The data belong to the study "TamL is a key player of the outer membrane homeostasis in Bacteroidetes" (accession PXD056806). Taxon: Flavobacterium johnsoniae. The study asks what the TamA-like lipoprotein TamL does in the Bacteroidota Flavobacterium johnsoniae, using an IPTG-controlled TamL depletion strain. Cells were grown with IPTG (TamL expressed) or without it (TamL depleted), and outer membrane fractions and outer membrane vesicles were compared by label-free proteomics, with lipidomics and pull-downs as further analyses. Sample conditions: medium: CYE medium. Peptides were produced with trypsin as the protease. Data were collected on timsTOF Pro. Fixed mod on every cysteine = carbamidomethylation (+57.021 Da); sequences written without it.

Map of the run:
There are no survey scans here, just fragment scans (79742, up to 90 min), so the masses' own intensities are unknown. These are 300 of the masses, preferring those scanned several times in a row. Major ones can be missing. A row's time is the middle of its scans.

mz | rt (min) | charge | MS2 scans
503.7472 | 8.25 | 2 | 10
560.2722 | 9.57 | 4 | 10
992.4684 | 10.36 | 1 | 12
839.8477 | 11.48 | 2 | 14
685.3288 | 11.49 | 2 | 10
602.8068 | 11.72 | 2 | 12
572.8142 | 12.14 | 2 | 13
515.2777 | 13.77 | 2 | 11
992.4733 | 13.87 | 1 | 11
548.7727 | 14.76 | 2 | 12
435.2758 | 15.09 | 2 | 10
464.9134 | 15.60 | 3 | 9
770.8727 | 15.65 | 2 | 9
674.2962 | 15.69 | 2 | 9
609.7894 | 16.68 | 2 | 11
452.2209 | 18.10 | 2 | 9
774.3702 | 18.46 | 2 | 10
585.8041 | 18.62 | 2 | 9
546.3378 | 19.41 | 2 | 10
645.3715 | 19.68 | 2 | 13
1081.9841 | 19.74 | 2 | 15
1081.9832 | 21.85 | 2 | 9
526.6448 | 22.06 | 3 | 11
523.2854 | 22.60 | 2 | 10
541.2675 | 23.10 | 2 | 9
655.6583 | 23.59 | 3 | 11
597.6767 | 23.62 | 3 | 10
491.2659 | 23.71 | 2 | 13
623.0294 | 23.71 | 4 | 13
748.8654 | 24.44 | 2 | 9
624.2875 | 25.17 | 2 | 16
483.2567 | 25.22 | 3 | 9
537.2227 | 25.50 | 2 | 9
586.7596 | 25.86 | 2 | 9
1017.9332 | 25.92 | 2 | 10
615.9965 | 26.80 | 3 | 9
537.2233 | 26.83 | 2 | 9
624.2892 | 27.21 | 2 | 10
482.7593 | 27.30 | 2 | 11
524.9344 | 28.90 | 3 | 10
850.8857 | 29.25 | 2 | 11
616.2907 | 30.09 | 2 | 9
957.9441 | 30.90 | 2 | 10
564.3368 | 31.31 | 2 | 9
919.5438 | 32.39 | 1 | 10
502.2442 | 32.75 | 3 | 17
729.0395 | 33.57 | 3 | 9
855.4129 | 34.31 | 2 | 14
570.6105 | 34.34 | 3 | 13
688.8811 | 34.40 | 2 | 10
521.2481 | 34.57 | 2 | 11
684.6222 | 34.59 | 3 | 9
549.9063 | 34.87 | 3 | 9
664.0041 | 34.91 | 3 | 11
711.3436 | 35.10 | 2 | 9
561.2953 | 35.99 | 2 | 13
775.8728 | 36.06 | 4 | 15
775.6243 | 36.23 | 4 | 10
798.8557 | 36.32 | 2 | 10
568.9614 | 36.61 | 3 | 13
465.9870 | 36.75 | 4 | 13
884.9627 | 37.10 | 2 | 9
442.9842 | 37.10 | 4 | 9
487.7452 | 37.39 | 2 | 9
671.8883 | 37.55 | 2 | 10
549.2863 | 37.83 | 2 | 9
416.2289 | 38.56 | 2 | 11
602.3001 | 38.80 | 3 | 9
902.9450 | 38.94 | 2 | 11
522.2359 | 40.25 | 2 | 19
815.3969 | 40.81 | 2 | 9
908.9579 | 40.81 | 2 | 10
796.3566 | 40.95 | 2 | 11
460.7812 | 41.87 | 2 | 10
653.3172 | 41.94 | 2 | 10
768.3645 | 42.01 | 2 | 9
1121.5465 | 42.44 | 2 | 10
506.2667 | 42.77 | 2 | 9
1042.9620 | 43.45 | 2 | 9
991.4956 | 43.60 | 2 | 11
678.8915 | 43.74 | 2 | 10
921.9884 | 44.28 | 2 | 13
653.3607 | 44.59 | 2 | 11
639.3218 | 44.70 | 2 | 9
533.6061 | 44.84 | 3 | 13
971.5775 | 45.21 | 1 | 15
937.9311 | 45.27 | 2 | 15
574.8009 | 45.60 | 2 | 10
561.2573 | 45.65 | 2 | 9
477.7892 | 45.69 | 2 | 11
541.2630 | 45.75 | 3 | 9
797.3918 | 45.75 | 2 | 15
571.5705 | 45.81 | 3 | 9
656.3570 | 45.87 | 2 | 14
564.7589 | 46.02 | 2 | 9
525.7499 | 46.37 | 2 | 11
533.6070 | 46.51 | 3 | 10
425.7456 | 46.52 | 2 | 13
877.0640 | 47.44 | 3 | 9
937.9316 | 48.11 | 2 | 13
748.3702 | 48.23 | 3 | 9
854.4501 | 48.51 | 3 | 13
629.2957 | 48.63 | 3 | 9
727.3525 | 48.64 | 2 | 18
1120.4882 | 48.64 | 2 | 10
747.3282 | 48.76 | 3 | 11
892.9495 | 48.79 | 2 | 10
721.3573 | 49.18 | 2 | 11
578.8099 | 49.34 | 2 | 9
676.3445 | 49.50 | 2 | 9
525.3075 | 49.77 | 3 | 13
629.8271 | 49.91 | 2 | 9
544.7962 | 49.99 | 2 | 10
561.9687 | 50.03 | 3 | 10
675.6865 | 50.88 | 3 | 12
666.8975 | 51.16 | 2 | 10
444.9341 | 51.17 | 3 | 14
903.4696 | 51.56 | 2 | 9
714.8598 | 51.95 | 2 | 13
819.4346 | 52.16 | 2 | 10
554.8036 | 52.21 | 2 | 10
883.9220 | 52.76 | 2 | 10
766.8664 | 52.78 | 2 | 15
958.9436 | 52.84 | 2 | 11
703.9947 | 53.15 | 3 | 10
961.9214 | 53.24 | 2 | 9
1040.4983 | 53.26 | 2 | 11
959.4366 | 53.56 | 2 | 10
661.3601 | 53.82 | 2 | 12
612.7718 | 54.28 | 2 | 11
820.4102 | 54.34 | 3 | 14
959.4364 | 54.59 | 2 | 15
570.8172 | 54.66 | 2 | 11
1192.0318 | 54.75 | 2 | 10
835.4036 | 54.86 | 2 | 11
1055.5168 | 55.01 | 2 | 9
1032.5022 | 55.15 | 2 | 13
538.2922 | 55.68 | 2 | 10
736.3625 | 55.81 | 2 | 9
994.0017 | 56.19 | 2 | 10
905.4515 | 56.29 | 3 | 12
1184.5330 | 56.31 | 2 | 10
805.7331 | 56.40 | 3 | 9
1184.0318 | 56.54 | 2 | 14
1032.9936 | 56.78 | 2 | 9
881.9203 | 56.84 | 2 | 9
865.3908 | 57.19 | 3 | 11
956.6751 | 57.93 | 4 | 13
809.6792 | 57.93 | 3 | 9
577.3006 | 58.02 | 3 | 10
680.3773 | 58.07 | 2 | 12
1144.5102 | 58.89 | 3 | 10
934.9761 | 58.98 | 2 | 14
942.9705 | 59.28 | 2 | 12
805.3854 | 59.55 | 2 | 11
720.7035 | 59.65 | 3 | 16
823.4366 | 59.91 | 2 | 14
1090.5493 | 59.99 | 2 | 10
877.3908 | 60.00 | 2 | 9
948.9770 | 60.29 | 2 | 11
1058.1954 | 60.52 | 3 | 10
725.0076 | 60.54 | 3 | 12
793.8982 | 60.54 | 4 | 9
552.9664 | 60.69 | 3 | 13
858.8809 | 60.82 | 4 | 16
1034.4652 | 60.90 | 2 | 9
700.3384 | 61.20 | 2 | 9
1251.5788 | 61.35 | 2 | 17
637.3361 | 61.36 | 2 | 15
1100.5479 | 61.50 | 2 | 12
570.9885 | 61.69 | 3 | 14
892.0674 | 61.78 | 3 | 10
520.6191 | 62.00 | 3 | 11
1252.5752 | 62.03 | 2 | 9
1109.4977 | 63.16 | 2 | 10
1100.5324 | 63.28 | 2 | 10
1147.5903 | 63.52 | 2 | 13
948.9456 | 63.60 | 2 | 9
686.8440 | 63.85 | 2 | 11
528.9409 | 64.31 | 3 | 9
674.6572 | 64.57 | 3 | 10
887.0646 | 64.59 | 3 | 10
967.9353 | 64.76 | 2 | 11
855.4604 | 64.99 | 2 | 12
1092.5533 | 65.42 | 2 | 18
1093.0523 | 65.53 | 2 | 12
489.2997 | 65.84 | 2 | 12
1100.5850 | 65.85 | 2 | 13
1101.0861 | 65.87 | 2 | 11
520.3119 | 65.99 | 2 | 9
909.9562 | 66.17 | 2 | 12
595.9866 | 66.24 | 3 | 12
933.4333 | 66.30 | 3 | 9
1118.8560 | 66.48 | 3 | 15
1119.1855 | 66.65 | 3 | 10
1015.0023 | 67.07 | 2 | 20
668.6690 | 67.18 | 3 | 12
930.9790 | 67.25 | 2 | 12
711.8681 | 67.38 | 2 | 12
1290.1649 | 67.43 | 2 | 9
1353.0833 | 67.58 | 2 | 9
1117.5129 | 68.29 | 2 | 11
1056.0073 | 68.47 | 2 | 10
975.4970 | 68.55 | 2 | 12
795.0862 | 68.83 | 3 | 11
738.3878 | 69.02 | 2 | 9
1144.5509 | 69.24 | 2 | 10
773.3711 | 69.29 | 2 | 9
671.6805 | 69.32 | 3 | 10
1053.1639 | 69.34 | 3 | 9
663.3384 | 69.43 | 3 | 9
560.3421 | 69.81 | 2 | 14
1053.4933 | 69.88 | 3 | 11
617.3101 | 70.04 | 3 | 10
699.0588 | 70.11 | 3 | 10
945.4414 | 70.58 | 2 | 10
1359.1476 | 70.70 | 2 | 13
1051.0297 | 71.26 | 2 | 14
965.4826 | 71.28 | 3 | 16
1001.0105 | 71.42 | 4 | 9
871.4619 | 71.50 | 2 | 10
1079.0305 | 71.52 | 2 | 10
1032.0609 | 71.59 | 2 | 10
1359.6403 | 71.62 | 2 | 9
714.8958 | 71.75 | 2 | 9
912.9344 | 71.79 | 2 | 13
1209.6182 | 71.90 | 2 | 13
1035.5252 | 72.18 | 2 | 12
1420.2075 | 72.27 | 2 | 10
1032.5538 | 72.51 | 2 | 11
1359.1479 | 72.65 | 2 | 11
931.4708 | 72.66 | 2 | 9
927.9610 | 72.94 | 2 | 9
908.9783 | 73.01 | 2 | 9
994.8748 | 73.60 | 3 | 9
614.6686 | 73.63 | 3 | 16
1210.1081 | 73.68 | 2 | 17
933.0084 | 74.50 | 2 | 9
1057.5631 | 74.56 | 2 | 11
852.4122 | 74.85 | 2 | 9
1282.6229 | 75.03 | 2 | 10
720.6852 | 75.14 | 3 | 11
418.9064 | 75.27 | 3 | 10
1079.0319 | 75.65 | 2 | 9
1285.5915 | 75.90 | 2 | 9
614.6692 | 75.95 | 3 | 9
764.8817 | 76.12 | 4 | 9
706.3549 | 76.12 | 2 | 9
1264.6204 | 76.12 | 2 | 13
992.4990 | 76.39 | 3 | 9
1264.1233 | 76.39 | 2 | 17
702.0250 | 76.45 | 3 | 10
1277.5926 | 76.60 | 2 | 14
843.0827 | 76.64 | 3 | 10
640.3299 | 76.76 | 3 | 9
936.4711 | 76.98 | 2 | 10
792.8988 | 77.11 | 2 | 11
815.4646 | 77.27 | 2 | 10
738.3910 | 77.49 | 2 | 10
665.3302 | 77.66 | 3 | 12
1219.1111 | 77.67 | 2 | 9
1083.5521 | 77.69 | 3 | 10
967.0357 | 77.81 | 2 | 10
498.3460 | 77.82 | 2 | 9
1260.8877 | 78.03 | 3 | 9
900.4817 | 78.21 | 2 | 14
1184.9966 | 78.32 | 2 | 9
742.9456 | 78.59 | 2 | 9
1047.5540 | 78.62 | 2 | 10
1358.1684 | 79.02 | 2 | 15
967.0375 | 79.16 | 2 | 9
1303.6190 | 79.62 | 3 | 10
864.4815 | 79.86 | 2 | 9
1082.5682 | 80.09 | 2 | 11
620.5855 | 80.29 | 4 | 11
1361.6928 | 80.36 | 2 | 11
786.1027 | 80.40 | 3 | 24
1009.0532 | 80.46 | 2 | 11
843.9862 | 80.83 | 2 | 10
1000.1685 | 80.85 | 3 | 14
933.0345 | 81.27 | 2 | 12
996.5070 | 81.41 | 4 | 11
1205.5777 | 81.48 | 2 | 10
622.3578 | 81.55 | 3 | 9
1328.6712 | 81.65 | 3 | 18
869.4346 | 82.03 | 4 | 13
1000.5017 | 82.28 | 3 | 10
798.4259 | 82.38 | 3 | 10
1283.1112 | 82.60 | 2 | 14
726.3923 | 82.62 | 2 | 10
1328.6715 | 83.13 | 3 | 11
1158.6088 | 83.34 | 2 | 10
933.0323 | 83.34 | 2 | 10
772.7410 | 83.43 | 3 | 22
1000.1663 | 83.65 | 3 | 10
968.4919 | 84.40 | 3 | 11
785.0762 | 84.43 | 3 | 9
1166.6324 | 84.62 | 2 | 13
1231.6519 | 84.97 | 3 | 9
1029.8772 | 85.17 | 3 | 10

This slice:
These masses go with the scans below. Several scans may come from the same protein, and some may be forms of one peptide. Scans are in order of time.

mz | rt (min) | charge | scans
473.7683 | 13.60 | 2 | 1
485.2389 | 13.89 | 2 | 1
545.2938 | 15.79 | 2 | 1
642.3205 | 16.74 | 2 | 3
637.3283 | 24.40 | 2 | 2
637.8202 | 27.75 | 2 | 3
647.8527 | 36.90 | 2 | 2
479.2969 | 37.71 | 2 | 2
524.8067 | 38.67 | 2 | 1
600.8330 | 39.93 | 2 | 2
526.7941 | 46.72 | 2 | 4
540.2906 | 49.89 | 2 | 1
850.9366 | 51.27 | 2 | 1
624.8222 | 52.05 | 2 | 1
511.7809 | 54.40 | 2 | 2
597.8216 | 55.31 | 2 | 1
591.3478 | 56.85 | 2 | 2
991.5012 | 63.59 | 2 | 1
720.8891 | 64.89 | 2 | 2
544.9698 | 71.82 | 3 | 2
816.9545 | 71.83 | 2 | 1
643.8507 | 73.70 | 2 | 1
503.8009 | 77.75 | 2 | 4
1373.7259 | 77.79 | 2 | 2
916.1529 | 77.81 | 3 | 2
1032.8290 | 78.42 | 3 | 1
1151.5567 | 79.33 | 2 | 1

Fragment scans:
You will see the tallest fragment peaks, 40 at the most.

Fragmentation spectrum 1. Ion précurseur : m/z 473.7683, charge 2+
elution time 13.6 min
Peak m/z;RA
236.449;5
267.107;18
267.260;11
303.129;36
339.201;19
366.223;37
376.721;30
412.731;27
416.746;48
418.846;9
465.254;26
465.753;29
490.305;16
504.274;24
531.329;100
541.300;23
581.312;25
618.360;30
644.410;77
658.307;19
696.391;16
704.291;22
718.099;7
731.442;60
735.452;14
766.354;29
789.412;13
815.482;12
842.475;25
Annotation:
* 531.329 = y(4)
* 644.410 = y(5)
* 731.442 = y(6)
* 366.223 = y(6)++
* 416.746 = y(7)++
* 303.129 = b(3)
* 465.254 = precursor-NH3++
* 465.753 = precursor-NH3++ isotope
Peptide: NTSIDKLR
Certainty: 99%
Protein: RNA polymerase sigma factor (BKM63_18445, A0A1J7CMF9)

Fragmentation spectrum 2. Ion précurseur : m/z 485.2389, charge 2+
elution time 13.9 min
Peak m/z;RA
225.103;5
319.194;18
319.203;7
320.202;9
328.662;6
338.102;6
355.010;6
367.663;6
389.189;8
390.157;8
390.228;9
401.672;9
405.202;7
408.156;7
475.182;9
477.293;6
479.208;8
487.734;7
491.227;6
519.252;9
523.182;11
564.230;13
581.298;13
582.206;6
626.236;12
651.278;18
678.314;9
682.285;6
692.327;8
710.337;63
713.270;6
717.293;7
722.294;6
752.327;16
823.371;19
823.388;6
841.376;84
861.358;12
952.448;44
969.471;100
Annotation:
* 319.194 = y(3)
* 581.298 = y(5)
* 710.337 = y(6)
* 841.376 = y(7)
* 389.189 = b(3)
* 651.278 = b(5)
* 752.327 = b(6)
* 823.371 = b(7)
* 692.327 = y(6)-H2O
* 367.663 = b(6)-H2O++
* 969.471 = precursor
* 408.156 = int MEF
* 523.182 = int MEFD
Peptide: KMEFDTAK
Certainty: 99%
Protein: Amidohydrolase (Fjoh_2449, A5FH47)

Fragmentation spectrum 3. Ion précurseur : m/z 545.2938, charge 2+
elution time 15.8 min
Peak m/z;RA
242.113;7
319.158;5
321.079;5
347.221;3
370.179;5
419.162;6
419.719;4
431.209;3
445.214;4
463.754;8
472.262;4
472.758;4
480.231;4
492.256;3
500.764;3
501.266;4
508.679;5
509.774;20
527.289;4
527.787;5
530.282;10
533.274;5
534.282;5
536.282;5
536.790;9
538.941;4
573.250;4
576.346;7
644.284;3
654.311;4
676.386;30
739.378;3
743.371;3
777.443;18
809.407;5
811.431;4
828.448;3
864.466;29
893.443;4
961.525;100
Annotation:
* 676.386 = y(6)
* 777.443 = y(7)
* 864.466 = y(8)
* 961.525 = y(9)
* 509.774 = y(10)++
* 644.284 = b(7)
* 743.371 = b(8)
* 472.262 = y(9)-H2O++
* 472.758 = y(9)-NH3++
* 500.764 = y(10)-H2O++
* 501.266 = y(10)-NH3++
* 536.282 = precursor-H2O++
* 536.790 = precursor-NH3++
* 242.113 = int GPS
Peptide: AGPSTTEVVTK
Certainty: 99%
Protein: Helicase HerA-like C-terminal domain-containing protein (SAMN05444388_11114, A0A1M5T770)

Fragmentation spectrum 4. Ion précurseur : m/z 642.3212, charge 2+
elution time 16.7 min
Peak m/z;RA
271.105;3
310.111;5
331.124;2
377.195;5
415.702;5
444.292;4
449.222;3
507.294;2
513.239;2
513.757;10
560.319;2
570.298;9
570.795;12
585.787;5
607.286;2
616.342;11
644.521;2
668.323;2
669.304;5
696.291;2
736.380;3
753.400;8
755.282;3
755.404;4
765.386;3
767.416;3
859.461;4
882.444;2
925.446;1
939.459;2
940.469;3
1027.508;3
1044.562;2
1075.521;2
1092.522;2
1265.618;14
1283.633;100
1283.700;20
Annotation:
* 444.292 = y(4)
* 616.342 = y(6)
* 753.400 = y(7)
* 882.444 = y(8)
* 939.459 = y(9)
* 513.757 = y(10)++
* 570.298 = y(11)++
* 736.380 = y(7)-NH3
* 513.239 = b(6)-H2O
* 1283.633 = precursor
* 570.795 = y(11)++ isotope
Peptide: GSLSGEHGDGIVR
Certainty: 99%
Protein: FAD-binding oxidoreductase (SAMN05444388_106133, A0A1M5Q1C7)

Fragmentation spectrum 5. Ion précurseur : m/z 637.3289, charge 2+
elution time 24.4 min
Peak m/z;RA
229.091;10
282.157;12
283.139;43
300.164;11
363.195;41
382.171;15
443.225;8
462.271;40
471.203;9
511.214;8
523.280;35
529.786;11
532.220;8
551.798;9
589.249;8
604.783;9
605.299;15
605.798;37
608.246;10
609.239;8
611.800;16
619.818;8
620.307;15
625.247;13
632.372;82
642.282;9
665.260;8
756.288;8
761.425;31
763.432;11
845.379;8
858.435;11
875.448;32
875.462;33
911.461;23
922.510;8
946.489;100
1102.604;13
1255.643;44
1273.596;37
Annotation:
* 363.195 = y(3)
* 462.271 = y(4)
* 632.372 = y(6)
* 761.425 = y(7)
* 875.462 = y(8)
* 946.489 = y(9)
* 523.280 = y(10)++
* 1102.604 = y(11)
* 551.798 = y(11)++
* 229.091 = b(3)
* 642.282 = b(7)
* 911.461 = b(10)
* 858.435 = y(8)-NH3
* 382.171 = b(5)-NH3
* 625.247 = b(7)-NH3
Peptide: GNGVANEGIVSTR
Certainty: 99%
Protein: Amidohydrolase (Fjoh_2449, A5FH47)

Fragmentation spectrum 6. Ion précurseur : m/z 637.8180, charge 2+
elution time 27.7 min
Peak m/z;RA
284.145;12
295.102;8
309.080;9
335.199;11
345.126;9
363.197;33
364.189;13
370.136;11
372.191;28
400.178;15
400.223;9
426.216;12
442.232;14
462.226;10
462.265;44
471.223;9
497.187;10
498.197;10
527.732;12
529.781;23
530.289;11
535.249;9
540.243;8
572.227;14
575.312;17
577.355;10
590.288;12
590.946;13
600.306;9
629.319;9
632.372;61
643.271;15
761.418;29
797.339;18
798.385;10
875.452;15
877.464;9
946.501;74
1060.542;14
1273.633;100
Relative to scan 5, the neutral mass is about 0.98 Da heavier. The peaks in common include scan 5's y(3), y(4), y(6), y(7), y(8) and y(9). Shifted by that mass: scan 5's b(7) to 643.271.
Annotation:
* 363.197 = y(3)
* 462.265 = y(4)
* 632.372 = y(6)
* 761.418 = y(7)
* 875.452 = y(8)
* 946.501 = y(9)
* 400.178 = b(5)
* 643.271 = b(7)
* 600.306 = y(12)-H2O++
* 629.319 = precursor-NH3++
Peptide: GN[Deamidated]GVANEGIVSTR
Certainty: 95%
Protein: Amidohydrolase (Fjoh_2449, A5FH47)

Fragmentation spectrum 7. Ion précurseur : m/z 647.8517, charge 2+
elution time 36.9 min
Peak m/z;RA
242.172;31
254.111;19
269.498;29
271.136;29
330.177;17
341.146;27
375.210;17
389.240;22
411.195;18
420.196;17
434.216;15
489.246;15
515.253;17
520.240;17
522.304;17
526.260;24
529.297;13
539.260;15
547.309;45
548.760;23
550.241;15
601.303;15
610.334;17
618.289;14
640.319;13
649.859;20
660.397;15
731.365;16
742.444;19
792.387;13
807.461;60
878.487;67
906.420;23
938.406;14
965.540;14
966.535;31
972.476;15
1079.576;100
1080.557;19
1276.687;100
Annotation:
* 389.240 = y(3)
* 547.309 = y(5)
* 660.397 = y(6)
* 807.461 = y(7)
* 878.487 = y(8)
* 965.540 = y(9)
* 1079.576 = y(10)
* 330.177 = b(3)
* 529.297 = y(5)-H2O
* 618.289 = b(6)-NH3
* 731.365 = b(7)-NH3
Peptide: SKNSAFLGTEIK
Certainty: 50%
Alternative assignments: SKNSAFLGTELK, probability 50%
Mass alone cannot separate the I and L versions.
Protein: Amidohydrolase (Fjoh_2449, A5FH47)

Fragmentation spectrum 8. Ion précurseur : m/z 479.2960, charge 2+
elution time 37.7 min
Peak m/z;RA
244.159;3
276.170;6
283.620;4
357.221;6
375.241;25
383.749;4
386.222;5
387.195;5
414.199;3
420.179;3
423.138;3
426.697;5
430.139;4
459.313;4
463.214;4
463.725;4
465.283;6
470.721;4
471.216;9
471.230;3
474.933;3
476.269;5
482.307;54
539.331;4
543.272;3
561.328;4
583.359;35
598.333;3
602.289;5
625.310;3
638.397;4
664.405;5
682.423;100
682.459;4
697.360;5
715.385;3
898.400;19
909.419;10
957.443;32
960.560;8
Annotation:
* 482.307 = y(4)
* 583.359 = y(5)
* 682.423 = y(6)
* 276.170 = b(2)
* 375.241 = b(3)
* 465.283 = y(4)-NH3
Peptide: FKVTPPLR
Certainty: 90%
Protein: Amidohydrolase (Fjoh_2449, A5FH47)

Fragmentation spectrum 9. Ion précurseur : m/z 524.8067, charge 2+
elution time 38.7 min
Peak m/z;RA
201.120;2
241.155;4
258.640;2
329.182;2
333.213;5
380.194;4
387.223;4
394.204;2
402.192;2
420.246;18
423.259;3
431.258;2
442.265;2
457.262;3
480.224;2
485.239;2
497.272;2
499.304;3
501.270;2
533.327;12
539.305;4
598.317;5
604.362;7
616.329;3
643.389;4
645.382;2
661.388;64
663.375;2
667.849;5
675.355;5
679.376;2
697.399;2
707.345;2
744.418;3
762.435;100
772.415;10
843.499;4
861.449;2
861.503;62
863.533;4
Annotation:
* 333.213 = y(3)
* 420.246 = y(4)
* 533.327 = y(5)
* 604.362 = y(6)
* 661.388 = y(7)
* 762.435 = y(8)
* 861.503 = y(9)
* 431.258 = y(9)++
* 387.223 = b(4)
* 643.389 = y(7)-H2O
* 744.418 = y(8)-H2O
* 843.499 = y(9)-H2O
* 497.272 = b(6)-H2O
* 697.399 = b(8)-H2O
* 329.182 = int VTGA
Peptide: SVVTGAISSVK selected as M+1
Certainty: 90%
Protein: TonB-linked outer membrane protein, SusC/RagA family (SAMN05444388_101374, A0A1M5GE35)

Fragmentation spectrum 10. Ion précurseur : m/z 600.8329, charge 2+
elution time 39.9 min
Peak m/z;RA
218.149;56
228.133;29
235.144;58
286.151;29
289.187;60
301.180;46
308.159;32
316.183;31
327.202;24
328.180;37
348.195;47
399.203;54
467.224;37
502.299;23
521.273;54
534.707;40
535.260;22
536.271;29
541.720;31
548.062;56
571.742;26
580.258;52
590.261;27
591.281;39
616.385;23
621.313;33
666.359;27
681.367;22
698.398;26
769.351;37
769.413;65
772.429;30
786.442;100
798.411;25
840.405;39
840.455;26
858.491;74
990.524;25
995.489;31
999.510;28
Annotation:
* 218.149 = y(2)
* 289.187 = y(3)
* 502.299 = y(5)
* 786.442 = y(8)
* 769.413 = y(8)-NH3
* 840.455 = y(9)-NH3
* 681.367 = b(7)-H2O
* 316.183 = a(3)
* 327.202 = int LNV
Peptide: ETIANGLNVAAK
Certainty: 90%
Protein: Amidohydrolase (Fjoh_2449, A5FH47)

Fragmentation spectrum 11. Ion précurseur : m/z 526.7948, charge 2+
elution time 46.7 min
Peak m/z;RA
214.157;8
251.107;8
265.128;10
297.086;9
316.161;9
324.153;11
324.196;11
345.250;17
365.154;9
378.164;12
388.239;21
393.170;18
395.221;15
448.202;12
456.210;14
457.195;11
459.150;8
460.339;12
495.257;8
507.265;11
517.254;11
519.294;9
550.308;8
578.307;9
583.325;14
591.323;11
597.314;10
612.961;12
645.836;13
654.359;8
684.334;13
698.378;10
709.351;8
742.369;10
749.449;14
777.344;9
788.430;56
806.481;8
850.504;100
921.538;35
Annotation:
* 345.250 = y(3)
* 749.449 = y(6)
* 850.504 = y(7)
* 921.538 = y(8)
Peptide: MATYQIVVK
Certainty: 99%
Protein: Peptidase family M1 possible nickel uptake system protein (Fjoh_2281, A5FHK8)

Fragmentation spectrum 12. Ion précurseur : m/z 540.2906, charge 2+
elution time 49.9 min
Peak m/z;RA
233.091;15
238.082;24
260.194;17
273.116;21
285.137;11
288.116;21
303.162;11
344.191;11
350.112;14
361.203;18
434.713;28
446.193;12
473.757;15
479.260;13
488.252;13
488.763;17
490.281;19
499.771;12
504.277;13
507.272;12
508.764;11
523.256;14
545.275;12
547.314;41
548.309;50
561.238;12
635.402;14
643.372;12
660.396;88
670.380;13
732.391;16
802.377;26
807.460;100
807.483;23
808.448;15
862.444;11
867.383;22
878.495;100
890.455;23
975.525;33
Annotation:
* 260.194 = y(2)
* 490.281 = y(4)
* 547.314 = y(5)
* 660.396 = y(6)
* 807.460 = y(7)
* 878.495 = y(8)
* 273.116 = b(3)
* 643.372 = y(6)-NH3
* 802.377 = b(8)-H2O
* 288.116 = int GTE
Peptide: NSAFLGTEIK
Certainty: 50%
Alternative assignments: NSAFLGTELK, probability 50%
Mass alone cannot separate the I and L versions.
Protein: Amidohydrolase (Fjoh_2449, A5FH47)

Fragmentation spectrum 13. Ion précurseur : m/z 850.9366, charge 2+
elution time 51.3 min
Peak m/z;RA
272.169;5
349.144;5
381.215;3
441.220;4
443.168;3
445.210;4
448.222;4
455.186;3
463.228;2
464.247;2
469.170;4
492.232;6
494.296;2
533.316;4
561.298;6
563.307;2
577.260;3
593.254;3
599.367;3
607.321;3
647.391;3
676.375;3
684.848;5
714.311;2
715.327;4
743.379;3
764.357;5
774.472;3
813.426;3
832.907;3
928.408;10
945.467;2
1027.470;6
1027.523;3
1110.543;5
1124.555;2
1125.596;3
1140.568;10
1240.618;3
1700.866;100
Annotation:
* 448.222 = y(4)
* 577.260 = y(5)
* 714.311 = y(6)
* 928.408 = y(8)
* 1027.470 = y(9)
* 1140.568 = y(10)
* 561.298 = b(5)
* 445.210 = b(4)-NH3
Peptide: LGYQVLVVDHEESGR
Certainty: 90%
Protein: FAD-binding oxidoreductase (SAMN05444388_106133, A0A1M5Q1C7)

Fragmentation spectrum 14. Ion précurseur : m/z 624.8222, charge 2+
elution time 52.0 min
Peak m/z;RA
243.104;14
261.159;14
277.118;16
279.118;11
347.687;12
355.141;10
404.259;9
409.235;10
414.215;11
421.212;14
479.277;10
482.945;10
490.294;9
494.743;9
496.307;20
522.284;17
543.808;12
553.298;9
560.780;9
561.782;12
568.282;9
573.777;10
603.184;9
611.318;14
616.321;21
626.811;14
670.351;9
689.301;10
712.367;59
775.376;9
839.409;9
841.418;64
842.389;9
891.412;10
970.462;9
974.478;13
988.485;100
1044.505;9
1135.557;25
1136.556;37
Annotation:
* 496.307 = y(4)
* 611.318 = y(5)
* 712.367 = y(6)
* 841.418 = y(7)
* 421.212 = y(7)++
* 988.485 = y(8)
* 494.743 = y(8)++
* 1135.557 = y(9)
* 568.282 = y(9)++
* 261.159 = b(2)
* 479.277 = y(4)-NH3
* 347.687 = y(6)-H2O++
* 970.462 = y(8)-H2O
* 616.321 = precursor-NH3++
* 277.118 = int FE
Peptide: IFFETDHLAR
Certainty: 99%
Protein: TIGR02757 family protein (SAMN05444388_105197, A0A1M5P127)

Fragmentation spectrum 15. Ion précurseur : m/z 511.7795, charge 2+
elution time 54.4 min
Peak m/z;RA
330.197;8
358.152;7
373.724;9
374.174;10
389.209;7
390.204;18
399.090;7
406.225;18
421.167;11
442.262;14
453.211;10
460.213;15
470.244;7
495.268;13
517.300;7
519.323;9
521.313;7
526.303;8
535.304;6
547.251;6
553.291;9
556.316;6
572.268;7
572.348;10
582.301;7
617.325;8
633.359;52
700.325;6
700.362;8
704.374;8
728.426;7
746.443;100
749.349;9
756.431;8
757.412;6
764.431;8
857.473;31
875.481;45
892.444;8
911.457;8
Annotation:
* 406.225 = y(4)
* 519.323 = y(5)
* 633.359 = y(6)
* 746.443 = y(7)
* 373.724 = y(7)++
* 875.481 = y(8)
* 390.204 = b(3)
* 617.325 = b(5)
* 389.209 = y(4)-NH3
* 728.426 = y(7)-H2O
* 857.473 = y(8)-H2O
* 700.362 = b(6)-H2O
Peptide: FEINITGTK
Certainty: 99%
Protein: DUF4861 domain-containing protein (SAMN05444388_11263, A0A1M5TVU9)

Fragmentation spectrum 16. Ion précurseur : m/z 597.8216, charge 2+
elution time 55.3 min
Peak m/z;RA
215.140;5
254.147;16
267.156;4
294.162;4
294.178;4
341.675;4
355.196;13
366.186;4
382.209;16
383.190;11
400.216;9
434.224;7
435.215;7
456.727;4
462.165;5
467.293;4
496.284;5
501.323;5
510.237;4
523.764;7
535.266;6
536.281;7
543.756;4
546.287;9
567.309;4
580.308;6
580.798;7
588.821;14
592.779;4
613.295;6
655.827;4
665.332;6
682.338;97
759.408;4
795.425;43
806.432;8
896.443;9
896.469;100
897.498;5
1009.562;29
Annotation:
* 434.224 = y(4)
* 535.266 = y(5)
* 682.338 = y(6)
* 341.675 = y(6)++
* 795.425 = y(7)
* 896.469 = y(8)
* 1009.562 = y(9)
* 400.216 = b(4)
* 382.209 = b(4)-H2O
* 383.190 = b(4)-NH3
* 496.284 = b(5)-NH3
* 588.821 = precursor-H2O++
* 215.140 = int IT
Peptide: ANITLFTTEGK
Certainty: 99%
Protein: Amidohydrolase (Fjoh_2449, A5FH47)

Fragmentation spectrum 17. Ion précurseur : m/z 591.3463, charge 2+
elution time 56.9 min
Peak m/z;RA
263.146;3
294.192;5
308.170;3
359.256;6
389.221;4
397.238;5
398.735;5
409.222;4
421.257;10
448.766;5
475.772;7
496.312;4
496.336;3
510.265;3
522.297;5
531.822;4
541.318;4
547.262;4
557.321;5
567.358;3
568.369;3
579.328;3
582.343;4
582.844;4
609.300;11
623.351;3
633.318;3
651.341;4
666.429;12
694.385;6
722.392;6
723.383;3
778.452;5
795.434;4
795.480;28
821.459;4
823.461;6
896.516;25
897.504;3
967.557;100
Annotation:
* 567.358 = y(5)
* 666.429 = y(6)
* 795.480 = y(7)
* 896.516 = y(8)
* 448.766 = y(8)++
* 967.557 = y(9)
* 778.452 = y(7)-NH3
* 475.772 = y(9)-NH3++
* 531.822 = y(10)-H2O++
* 582.343 = precursor-H2O++
* 582.844 = precursor-NH3++
* 308.170 = int VAH
* 421.257 = int VAHL
Peptide: TIATEVAHLVK
Certainty: 99%
Protein: FAD-binding oxidoreductase (SAMN05444388_106133, A0A1M5Q1C7)

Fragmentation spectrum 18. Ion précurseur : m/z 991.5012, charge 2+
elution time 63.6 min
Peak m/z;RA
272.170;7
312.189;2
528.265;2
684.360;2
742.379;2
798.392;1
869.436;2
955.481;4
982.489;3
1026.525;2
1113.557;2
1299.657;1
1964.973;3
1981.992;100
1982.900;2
Annotation:
* 742.379 = b(7)
* 955.481 = b(10)
* 982.489 = precursor-H2O++
* 1981.992 = precursor
Peptide: KIADANEAAAQQQEQAPAK
Certainty: 55%
Protein: a variant or close relative of Helicase HerA-like C-terminal domain-containing protein (SAMN05444388_11114, A0A1M5T770), if the peptide is right

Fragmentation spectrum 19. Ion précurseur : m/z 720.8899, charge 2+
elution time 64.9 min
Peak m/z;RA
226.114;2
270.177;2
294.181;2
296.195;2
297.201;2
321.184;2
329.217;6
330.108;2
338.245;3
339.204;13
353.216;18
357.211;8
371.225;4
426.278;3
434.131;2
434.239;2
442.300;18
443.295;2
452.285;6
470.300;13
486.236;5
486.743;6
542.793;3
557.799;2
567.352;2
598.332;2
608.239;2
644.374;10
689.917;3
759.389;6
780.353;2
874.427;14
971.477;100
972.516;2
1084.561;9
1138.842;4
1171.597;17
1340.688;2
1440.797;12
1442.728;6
Annotation:
* 644.374 = y(6)
* 759.389 = y(7)
* 874.427 = y(8)
* 971.477 = y(9)
* 486.236 = y(9)++
* 1084.561 = y(10)
* 542.793 = y(10)++
* 1171.597 = y(11)
* 270.177 = b(3)
* 357.211 = b(4)
* 470.300 = b(5)
* 567.352 = b(6)
* 339.204 = b(4)-H2O
* 452.285 = b(5)-H2O
* 329.217 = a(4)
* 442.300 = a(5)
Peptide: IGVSLPDDGAEIVR
Certainty: 90%
Protein: Amidohydrolase (Fjoh_2449, A5FH47)

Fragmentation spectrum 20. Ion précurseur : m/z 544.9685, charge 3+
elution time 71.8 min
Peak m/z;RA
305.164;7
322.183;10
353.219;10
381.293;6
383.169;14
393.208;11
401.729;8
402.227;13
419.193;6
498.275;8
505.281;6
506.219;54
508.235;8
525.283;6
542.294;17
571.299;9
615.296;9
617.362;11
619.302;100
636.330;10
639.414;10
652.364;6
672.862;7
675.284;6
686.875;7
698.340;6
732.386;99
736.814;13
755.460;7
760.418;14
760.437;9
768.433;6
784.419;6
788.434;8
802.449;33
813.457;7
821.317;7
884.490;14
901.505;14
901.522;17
Annotation:
* 419.193 = y(3)
* 506.219 = y(4)
* 619.302 = y(5)
* 732.386 = y(6)
* 686.875 = y(12)++
* 760.418 = y(13)++
* 617.362 = b(5)
* 802.449 = b(7)
* 401.729 = b(7)++
* 901.522 = b(8)
* 813.457 = y(7)-H2O
* 393.208 = b(7)-NH3++
* 884.490 = b(8)-NH3
Peptide: LFDKLNAVLLSDER
Certainty: 99%
Protein: Lnb N-terminal periplasmic domain-containing protein (Fjoh_0289, A5FN95)

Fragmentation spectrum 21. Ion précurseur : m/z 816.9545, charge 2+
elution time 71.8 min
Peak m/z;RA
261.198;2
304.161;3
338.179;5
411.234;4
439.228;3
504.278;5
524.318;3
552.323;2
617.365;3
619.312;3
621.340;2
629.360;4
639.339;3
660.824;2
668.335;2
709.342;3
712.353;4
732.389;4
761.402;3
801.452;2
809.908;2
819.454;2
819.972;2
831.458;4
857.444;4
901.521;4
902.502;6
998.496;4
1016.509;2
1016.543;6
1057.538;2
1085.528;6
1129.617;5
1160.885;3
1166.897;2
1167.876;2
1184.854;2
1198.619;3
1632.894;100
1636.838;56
Same neutral mass as scan 20, in a different charge state and at about the same time. Shared peaks include that scan's b(5), b(8), y(5) and y(6).
Annotation:
* 304.161 = y(2)
* 619.312 = y(5)
* 732.389 = y(6)
* 831.458 = y(7)
* 902.502 = y(8)
* 1016.543 = y(9)
* 1129.617 = y(10)
* 629.360 = y(11)++
* 504.278 = b(4)
* 617.365 = b(5)
* 901.521 = b(8)
* 1632.894 = precursor
Peptide: LFDKLNAVLLSDER
Certainty: 99%
Protein: Lnb N-terminal periplasmic domain-containing protein (Fjoh_0289, A5FN95)

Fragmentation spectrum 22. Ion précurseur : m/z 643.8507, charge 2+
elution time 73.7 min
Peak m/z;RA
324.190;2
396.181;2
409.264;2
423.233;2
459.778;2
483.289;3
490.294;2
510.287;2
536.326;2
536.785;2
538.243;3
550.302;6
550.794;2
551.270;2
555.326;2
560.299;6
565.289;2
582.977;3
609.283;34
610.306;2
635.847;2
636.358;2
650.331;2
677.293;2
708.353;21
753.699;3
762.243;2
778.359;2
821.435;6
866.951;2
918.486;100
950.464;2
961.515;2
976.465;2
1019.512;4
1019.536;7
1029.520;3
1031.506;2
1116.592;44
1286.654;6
Annotation:
* 538.243 = y(4)
* 609.283 = y(5)
* 708.353 = y(6)
* 821.435 = y(7)
* 918.486 = y(8)
* 1019.536 = y(9)
* 1116.592 = y(10)
Peptide: GIPTPLVATMMR
Certainty: 99%
Protein: Helicase HerA-like C-terminal domain-containing protein (SAMN05444388_11114, A0A1M5T770)

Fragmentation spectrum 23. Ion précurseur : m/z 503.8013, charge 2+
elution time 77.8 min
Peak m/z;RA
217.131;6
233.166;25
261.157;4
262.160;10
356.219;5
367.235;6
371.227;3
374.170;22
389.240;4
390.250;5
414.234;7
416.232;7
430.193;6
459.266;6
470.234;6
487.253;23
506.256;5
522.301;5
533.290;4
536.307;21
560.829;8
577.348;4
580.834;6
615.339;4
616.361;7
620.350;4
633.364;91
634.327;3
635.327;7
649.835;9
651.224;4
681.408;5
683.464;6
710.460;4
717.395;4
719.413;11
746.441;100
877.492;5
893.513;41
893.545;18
Annotation:
* 389.240 = y(3)
* 536.307 = y(4)
* 633.364 = y(5)
* 746.441 = y(6)
* 893.513 = y(7)
* 261.157 = b(2)
* 371.227 = y(3)-H2O
* 615.339 = y(5)-H2O
* 233.166 = a(2)
* 374.170 = int PFE
* 487.253 = int LPFE
Peptide: IFLPFELK
Certainty: 99%
Protein: Lnb N-terminal periplasmic domain-containing protein (Fjoh_0289, A5FN95)

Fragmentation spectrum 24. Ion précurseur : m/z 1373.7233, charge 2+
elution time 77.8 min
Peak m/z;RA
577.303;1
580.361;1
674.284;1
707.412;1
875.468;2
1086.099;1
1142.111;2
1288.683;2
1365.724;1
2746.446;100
Annotation:
* 707.412 = y(6)
* 1142.111 = y(21)++
* 577.303 = b(6)
* 875.468 = b(9)
* 1365.724 = b(14)-H2O
* 2746.446 = precursor
Peptide: SGFTAIGLQPNSLPVIDNQSQVSFVK
Certainty: 60%
Protein: Amidohydrolase (Fjoh_2449, A5FH47), if the peptide is right

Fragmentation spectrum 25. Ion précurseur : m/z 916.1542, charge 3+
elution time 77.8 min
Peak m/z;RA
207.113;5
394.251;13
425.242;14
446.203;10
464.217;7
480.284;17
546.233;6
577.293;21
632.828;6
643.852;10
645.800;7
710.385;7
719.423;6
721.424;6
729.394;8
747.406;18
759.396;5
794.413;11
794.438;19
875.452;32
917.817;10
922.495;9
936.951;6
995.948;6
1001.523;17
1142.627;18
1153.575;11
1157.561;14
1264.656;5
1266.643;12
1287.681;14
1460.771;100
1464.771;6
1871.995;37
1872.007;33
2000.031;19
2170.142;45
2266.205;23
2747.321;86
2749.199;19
Annotation:
* 480.284 = y(4)
* 794.438 = y(7)
* 922.495 = y(8)
* 1264.656 = y(11)
* 632.828 = y(11)++
* 1460.771 = y(13)
* 1871.995 = y(17)
* 2000.031 = y(18)
* 2170.142 = y(20)
* 464.217 = b(5)
* 577.293 = b(6)
* 747.406 = b(8)
* 875.452 = b(9)
* 2266.205 = y(21)-NH3
* 446.203 = b(5)-H2O
* 729.394 = b(8)-H2O
* 1464.771 = b(15)-H2O
Peptide: SGFTAIGLQPNSLPVIDNQSQVSFVK
Certainty: 90%
Protein: Amidohydrolase (Fjoh_2449, A5FH47)

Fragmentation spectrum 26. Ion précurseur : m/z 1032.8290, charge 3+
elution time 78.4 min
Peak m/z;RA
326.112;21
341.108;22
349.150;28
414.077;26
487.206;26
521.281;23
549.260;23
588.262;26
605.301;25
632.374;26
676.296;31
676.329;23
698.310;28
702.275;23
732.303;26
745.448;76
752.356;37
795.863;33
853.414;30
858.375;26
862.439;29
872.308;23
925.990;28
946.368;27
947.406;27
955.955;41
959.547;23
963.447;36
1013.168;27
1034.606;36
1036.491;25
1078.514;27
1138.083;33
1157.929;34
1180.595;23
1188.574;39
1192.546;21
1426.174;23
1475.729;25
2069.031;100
Annotation:
* 632.374 = y(5)
* 745.448 = y(6)
* 959.547 = y(8)
* 1475.729 = y(14)
* 1188.574 = y(22)++
* 487.206 = b(5)
* 963.447 = b(9)
* 1192.546 = b(11)
* 1426.174 = y(27)-NH3++
* 349.150 = int NSF
Peptide: DLGSNSFLETQTVDNDGDGTADVLLFQPK
Certainty: 90%
Protein: DUF4861 domain-containing protein (SAMN05444388_11263, A0A1M5TVU9)

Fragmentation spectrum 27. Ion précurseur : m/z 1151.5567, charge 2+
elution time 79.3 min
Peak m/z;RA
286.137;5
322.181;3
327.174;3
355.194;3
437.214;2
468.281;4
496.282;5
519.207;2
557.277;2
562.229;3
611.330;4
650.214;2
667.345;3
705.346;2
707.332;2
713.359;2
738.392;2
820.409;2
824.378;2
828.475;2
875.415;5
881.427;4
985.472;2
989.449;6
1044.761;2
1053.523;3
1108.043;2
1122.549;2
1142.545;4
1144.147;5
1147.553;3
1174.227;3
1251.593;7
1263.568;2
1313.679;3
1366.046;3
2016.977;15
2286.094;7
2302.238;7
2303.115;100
Annotation:
* 437.214 = y(3)
* 875.415 = y(7)
* 989.449 = y(8)
* 1251.593 = y(10)
* 2016.977 = y(17)
* 286.137 = b(3)
* 496.282 = b(5)
* 1313.679 = b(12)
* 707.332 = b(7)-NH3
* 820.409 = b(8)-NH3
* 468.281 = a(5)
* 1142.545 = precursor-H2O++
* 667.345 = int PINNLD
Peptide: VADPINNLDVVYNYGAFDFR
Certainty: 90%
Protein: Lnb N-terminal periplasmic domain-containing protein (Fjoh_0289, A5FN95)

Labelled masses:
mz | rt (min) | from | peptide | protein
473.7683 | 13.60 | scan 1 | NTSIDKLR | RNA polymerase sigma factor (A0A1J7CMF9)
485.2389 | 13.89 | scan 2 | KMEFDTAK | Amidohydrolase (A5FH47)
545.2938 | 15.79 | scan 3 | AGPSTTEVVTK | Helicase HerA-like C-terminal domain-containing protein (A0A1M5T770)
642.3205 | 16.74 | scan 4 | GSLSGEHGDGIVR | FAD-binding oxidoreductase (A0A1M5Q1C7)
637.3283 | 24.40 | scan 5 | GNGVANEGIVSTR | Amidohydrolase (A5FH47)
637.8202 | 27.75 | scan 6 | GN[Deamidated]GVANEGIVSTR | Amidohydrolase (A5FH47)
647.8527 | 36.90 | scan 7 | SKNSAFLGTEIK (I or L uncertain) | Amidohydrolase (A5FH47)
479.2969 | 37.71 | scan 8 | FKVTPPLR | Amidohydrolase (A5FH47)
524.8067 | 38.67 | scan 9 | SVVTGAISSVK selected as M+1 | TonB-linked outer membrane protein, SusC/RagA family (A0A1M5GE35)
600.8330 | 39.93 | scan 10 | ETIANGLNVAAK | Amidohydrolase (A5FH47)
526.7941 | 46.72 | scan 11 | MATYQIVVK | Peptidase family M1 possible nickel uptake system protein (A5FHK8)
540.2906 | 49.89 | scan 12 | NSAFLGTEIK (I or L uncertain) | Amidohydrolase (A5FH47)
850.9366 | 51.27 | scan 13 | LGYQVLVVDHEESGR | FAD-binding oxidoreductase (A0A1M5Q1C7)
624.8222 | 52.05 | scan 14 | IFFETDHLAR | TIGR02757 family protein (A0A1M5P127)
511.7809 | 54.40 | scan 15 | FEINITGTK | DUF4861 domain-containing protein (A0A1M5TVU9)
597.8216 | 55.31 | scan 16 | ANITLFTTEGK | Amidohydrolase (A5FH47)
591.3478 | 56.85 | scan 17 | TIATEVAHLVK | FAD-binding oxidoreductase (A0A1M5Q1C7)
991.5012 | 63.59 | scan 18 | KIADANEAAAQQQEQAPAK (uncertain) | a variant or close relative of Helicase HerA-like C-terminal domain-containing protein (A0A1M5T770), if the peptide is right
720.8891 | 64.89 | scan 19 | IGVSLPDDGAEIVR | Amidohydrolase (A5FH47)
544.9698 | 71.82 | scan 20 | LFDKLNAVLLSDER | Lnb N-terminal periplasmic domain-containing protein (A5FN95)
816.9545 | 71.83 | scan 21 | LFDKLNAVLLSDER | Lnb N-terminal periplasmic domain-containing protein (A5FN95)
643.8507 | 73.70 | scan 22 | GIPTPLVATMMR | Helicase HerA-like C-terminal domain-containing protein (A0A1M5T770)
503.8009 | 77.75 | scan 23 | IFLPFELK | Lnb N-terminal periplasmic domain-containing protein (A5FN95)
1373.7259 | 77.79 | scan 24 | SGFTAIGLQPNSLPVIDNQSQVSFVK (uncertain) | Amidohydrolase (A5FH47), if the peptide is right
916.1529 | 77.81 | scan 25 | SGFTAIGLQPNSLPVIDNQSQVSFVK | Amidohydrolase (A5FH47)
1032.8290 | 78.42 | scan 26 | DLGSNSFLETQTVDNDGDGTADVLLFQPK | DUF4861 domain-containing protein (A0A1M5TVU9)
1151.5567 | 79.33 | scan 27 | VADPINNLDVVYNYGAFDFR | Lnb N-terminal periplasmic domain-containing protein (A5FN95)

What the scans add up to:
- Scans 2, 5, 6, 7, 8, 10, 12, 16, 19 and 25: 9 peptides of Amidohydrolase (Fjoh_2449, A5FH47). These scans cover residues 34-47, 73-110, 187-199, 275-282, 315-322, 368-378 and 390-401 of its 416 residues. Scan 24 may belong here too.
- Scans 3 and 22: 2 peptides of Helicase HerA-like C-terminal domain-containing protein (SAMN05444388_11114, A0A1M5T770). These scans cover residues 394-405 and 470-480 of its 505 residues. Scan 18 may belong here too.
- Scans 4, 13 and 17: 3 peptides of FAD-binding oxidoreductase (SAMN05444388_106133, A0A1M5Q1C7). These scans cover residues 464-474, 478-490 and 757-771 of its 968 residues.
- Scans 15 and 26: 2 peptides of DUF4861 domain-containing protein (SAMN05444388_11263, A0A1M5TVU9). These scans cover residues 61-89 and 267-275 of its 389 residues.
- Scans 20, 21, 23 and 27: 3 peptides of Lnb N-terminal periplasmic domain-containing protein (Fjoh_0289, A5FN95). These scans cover residues 57-76, 127-140 and 211-218 of its 379 residues.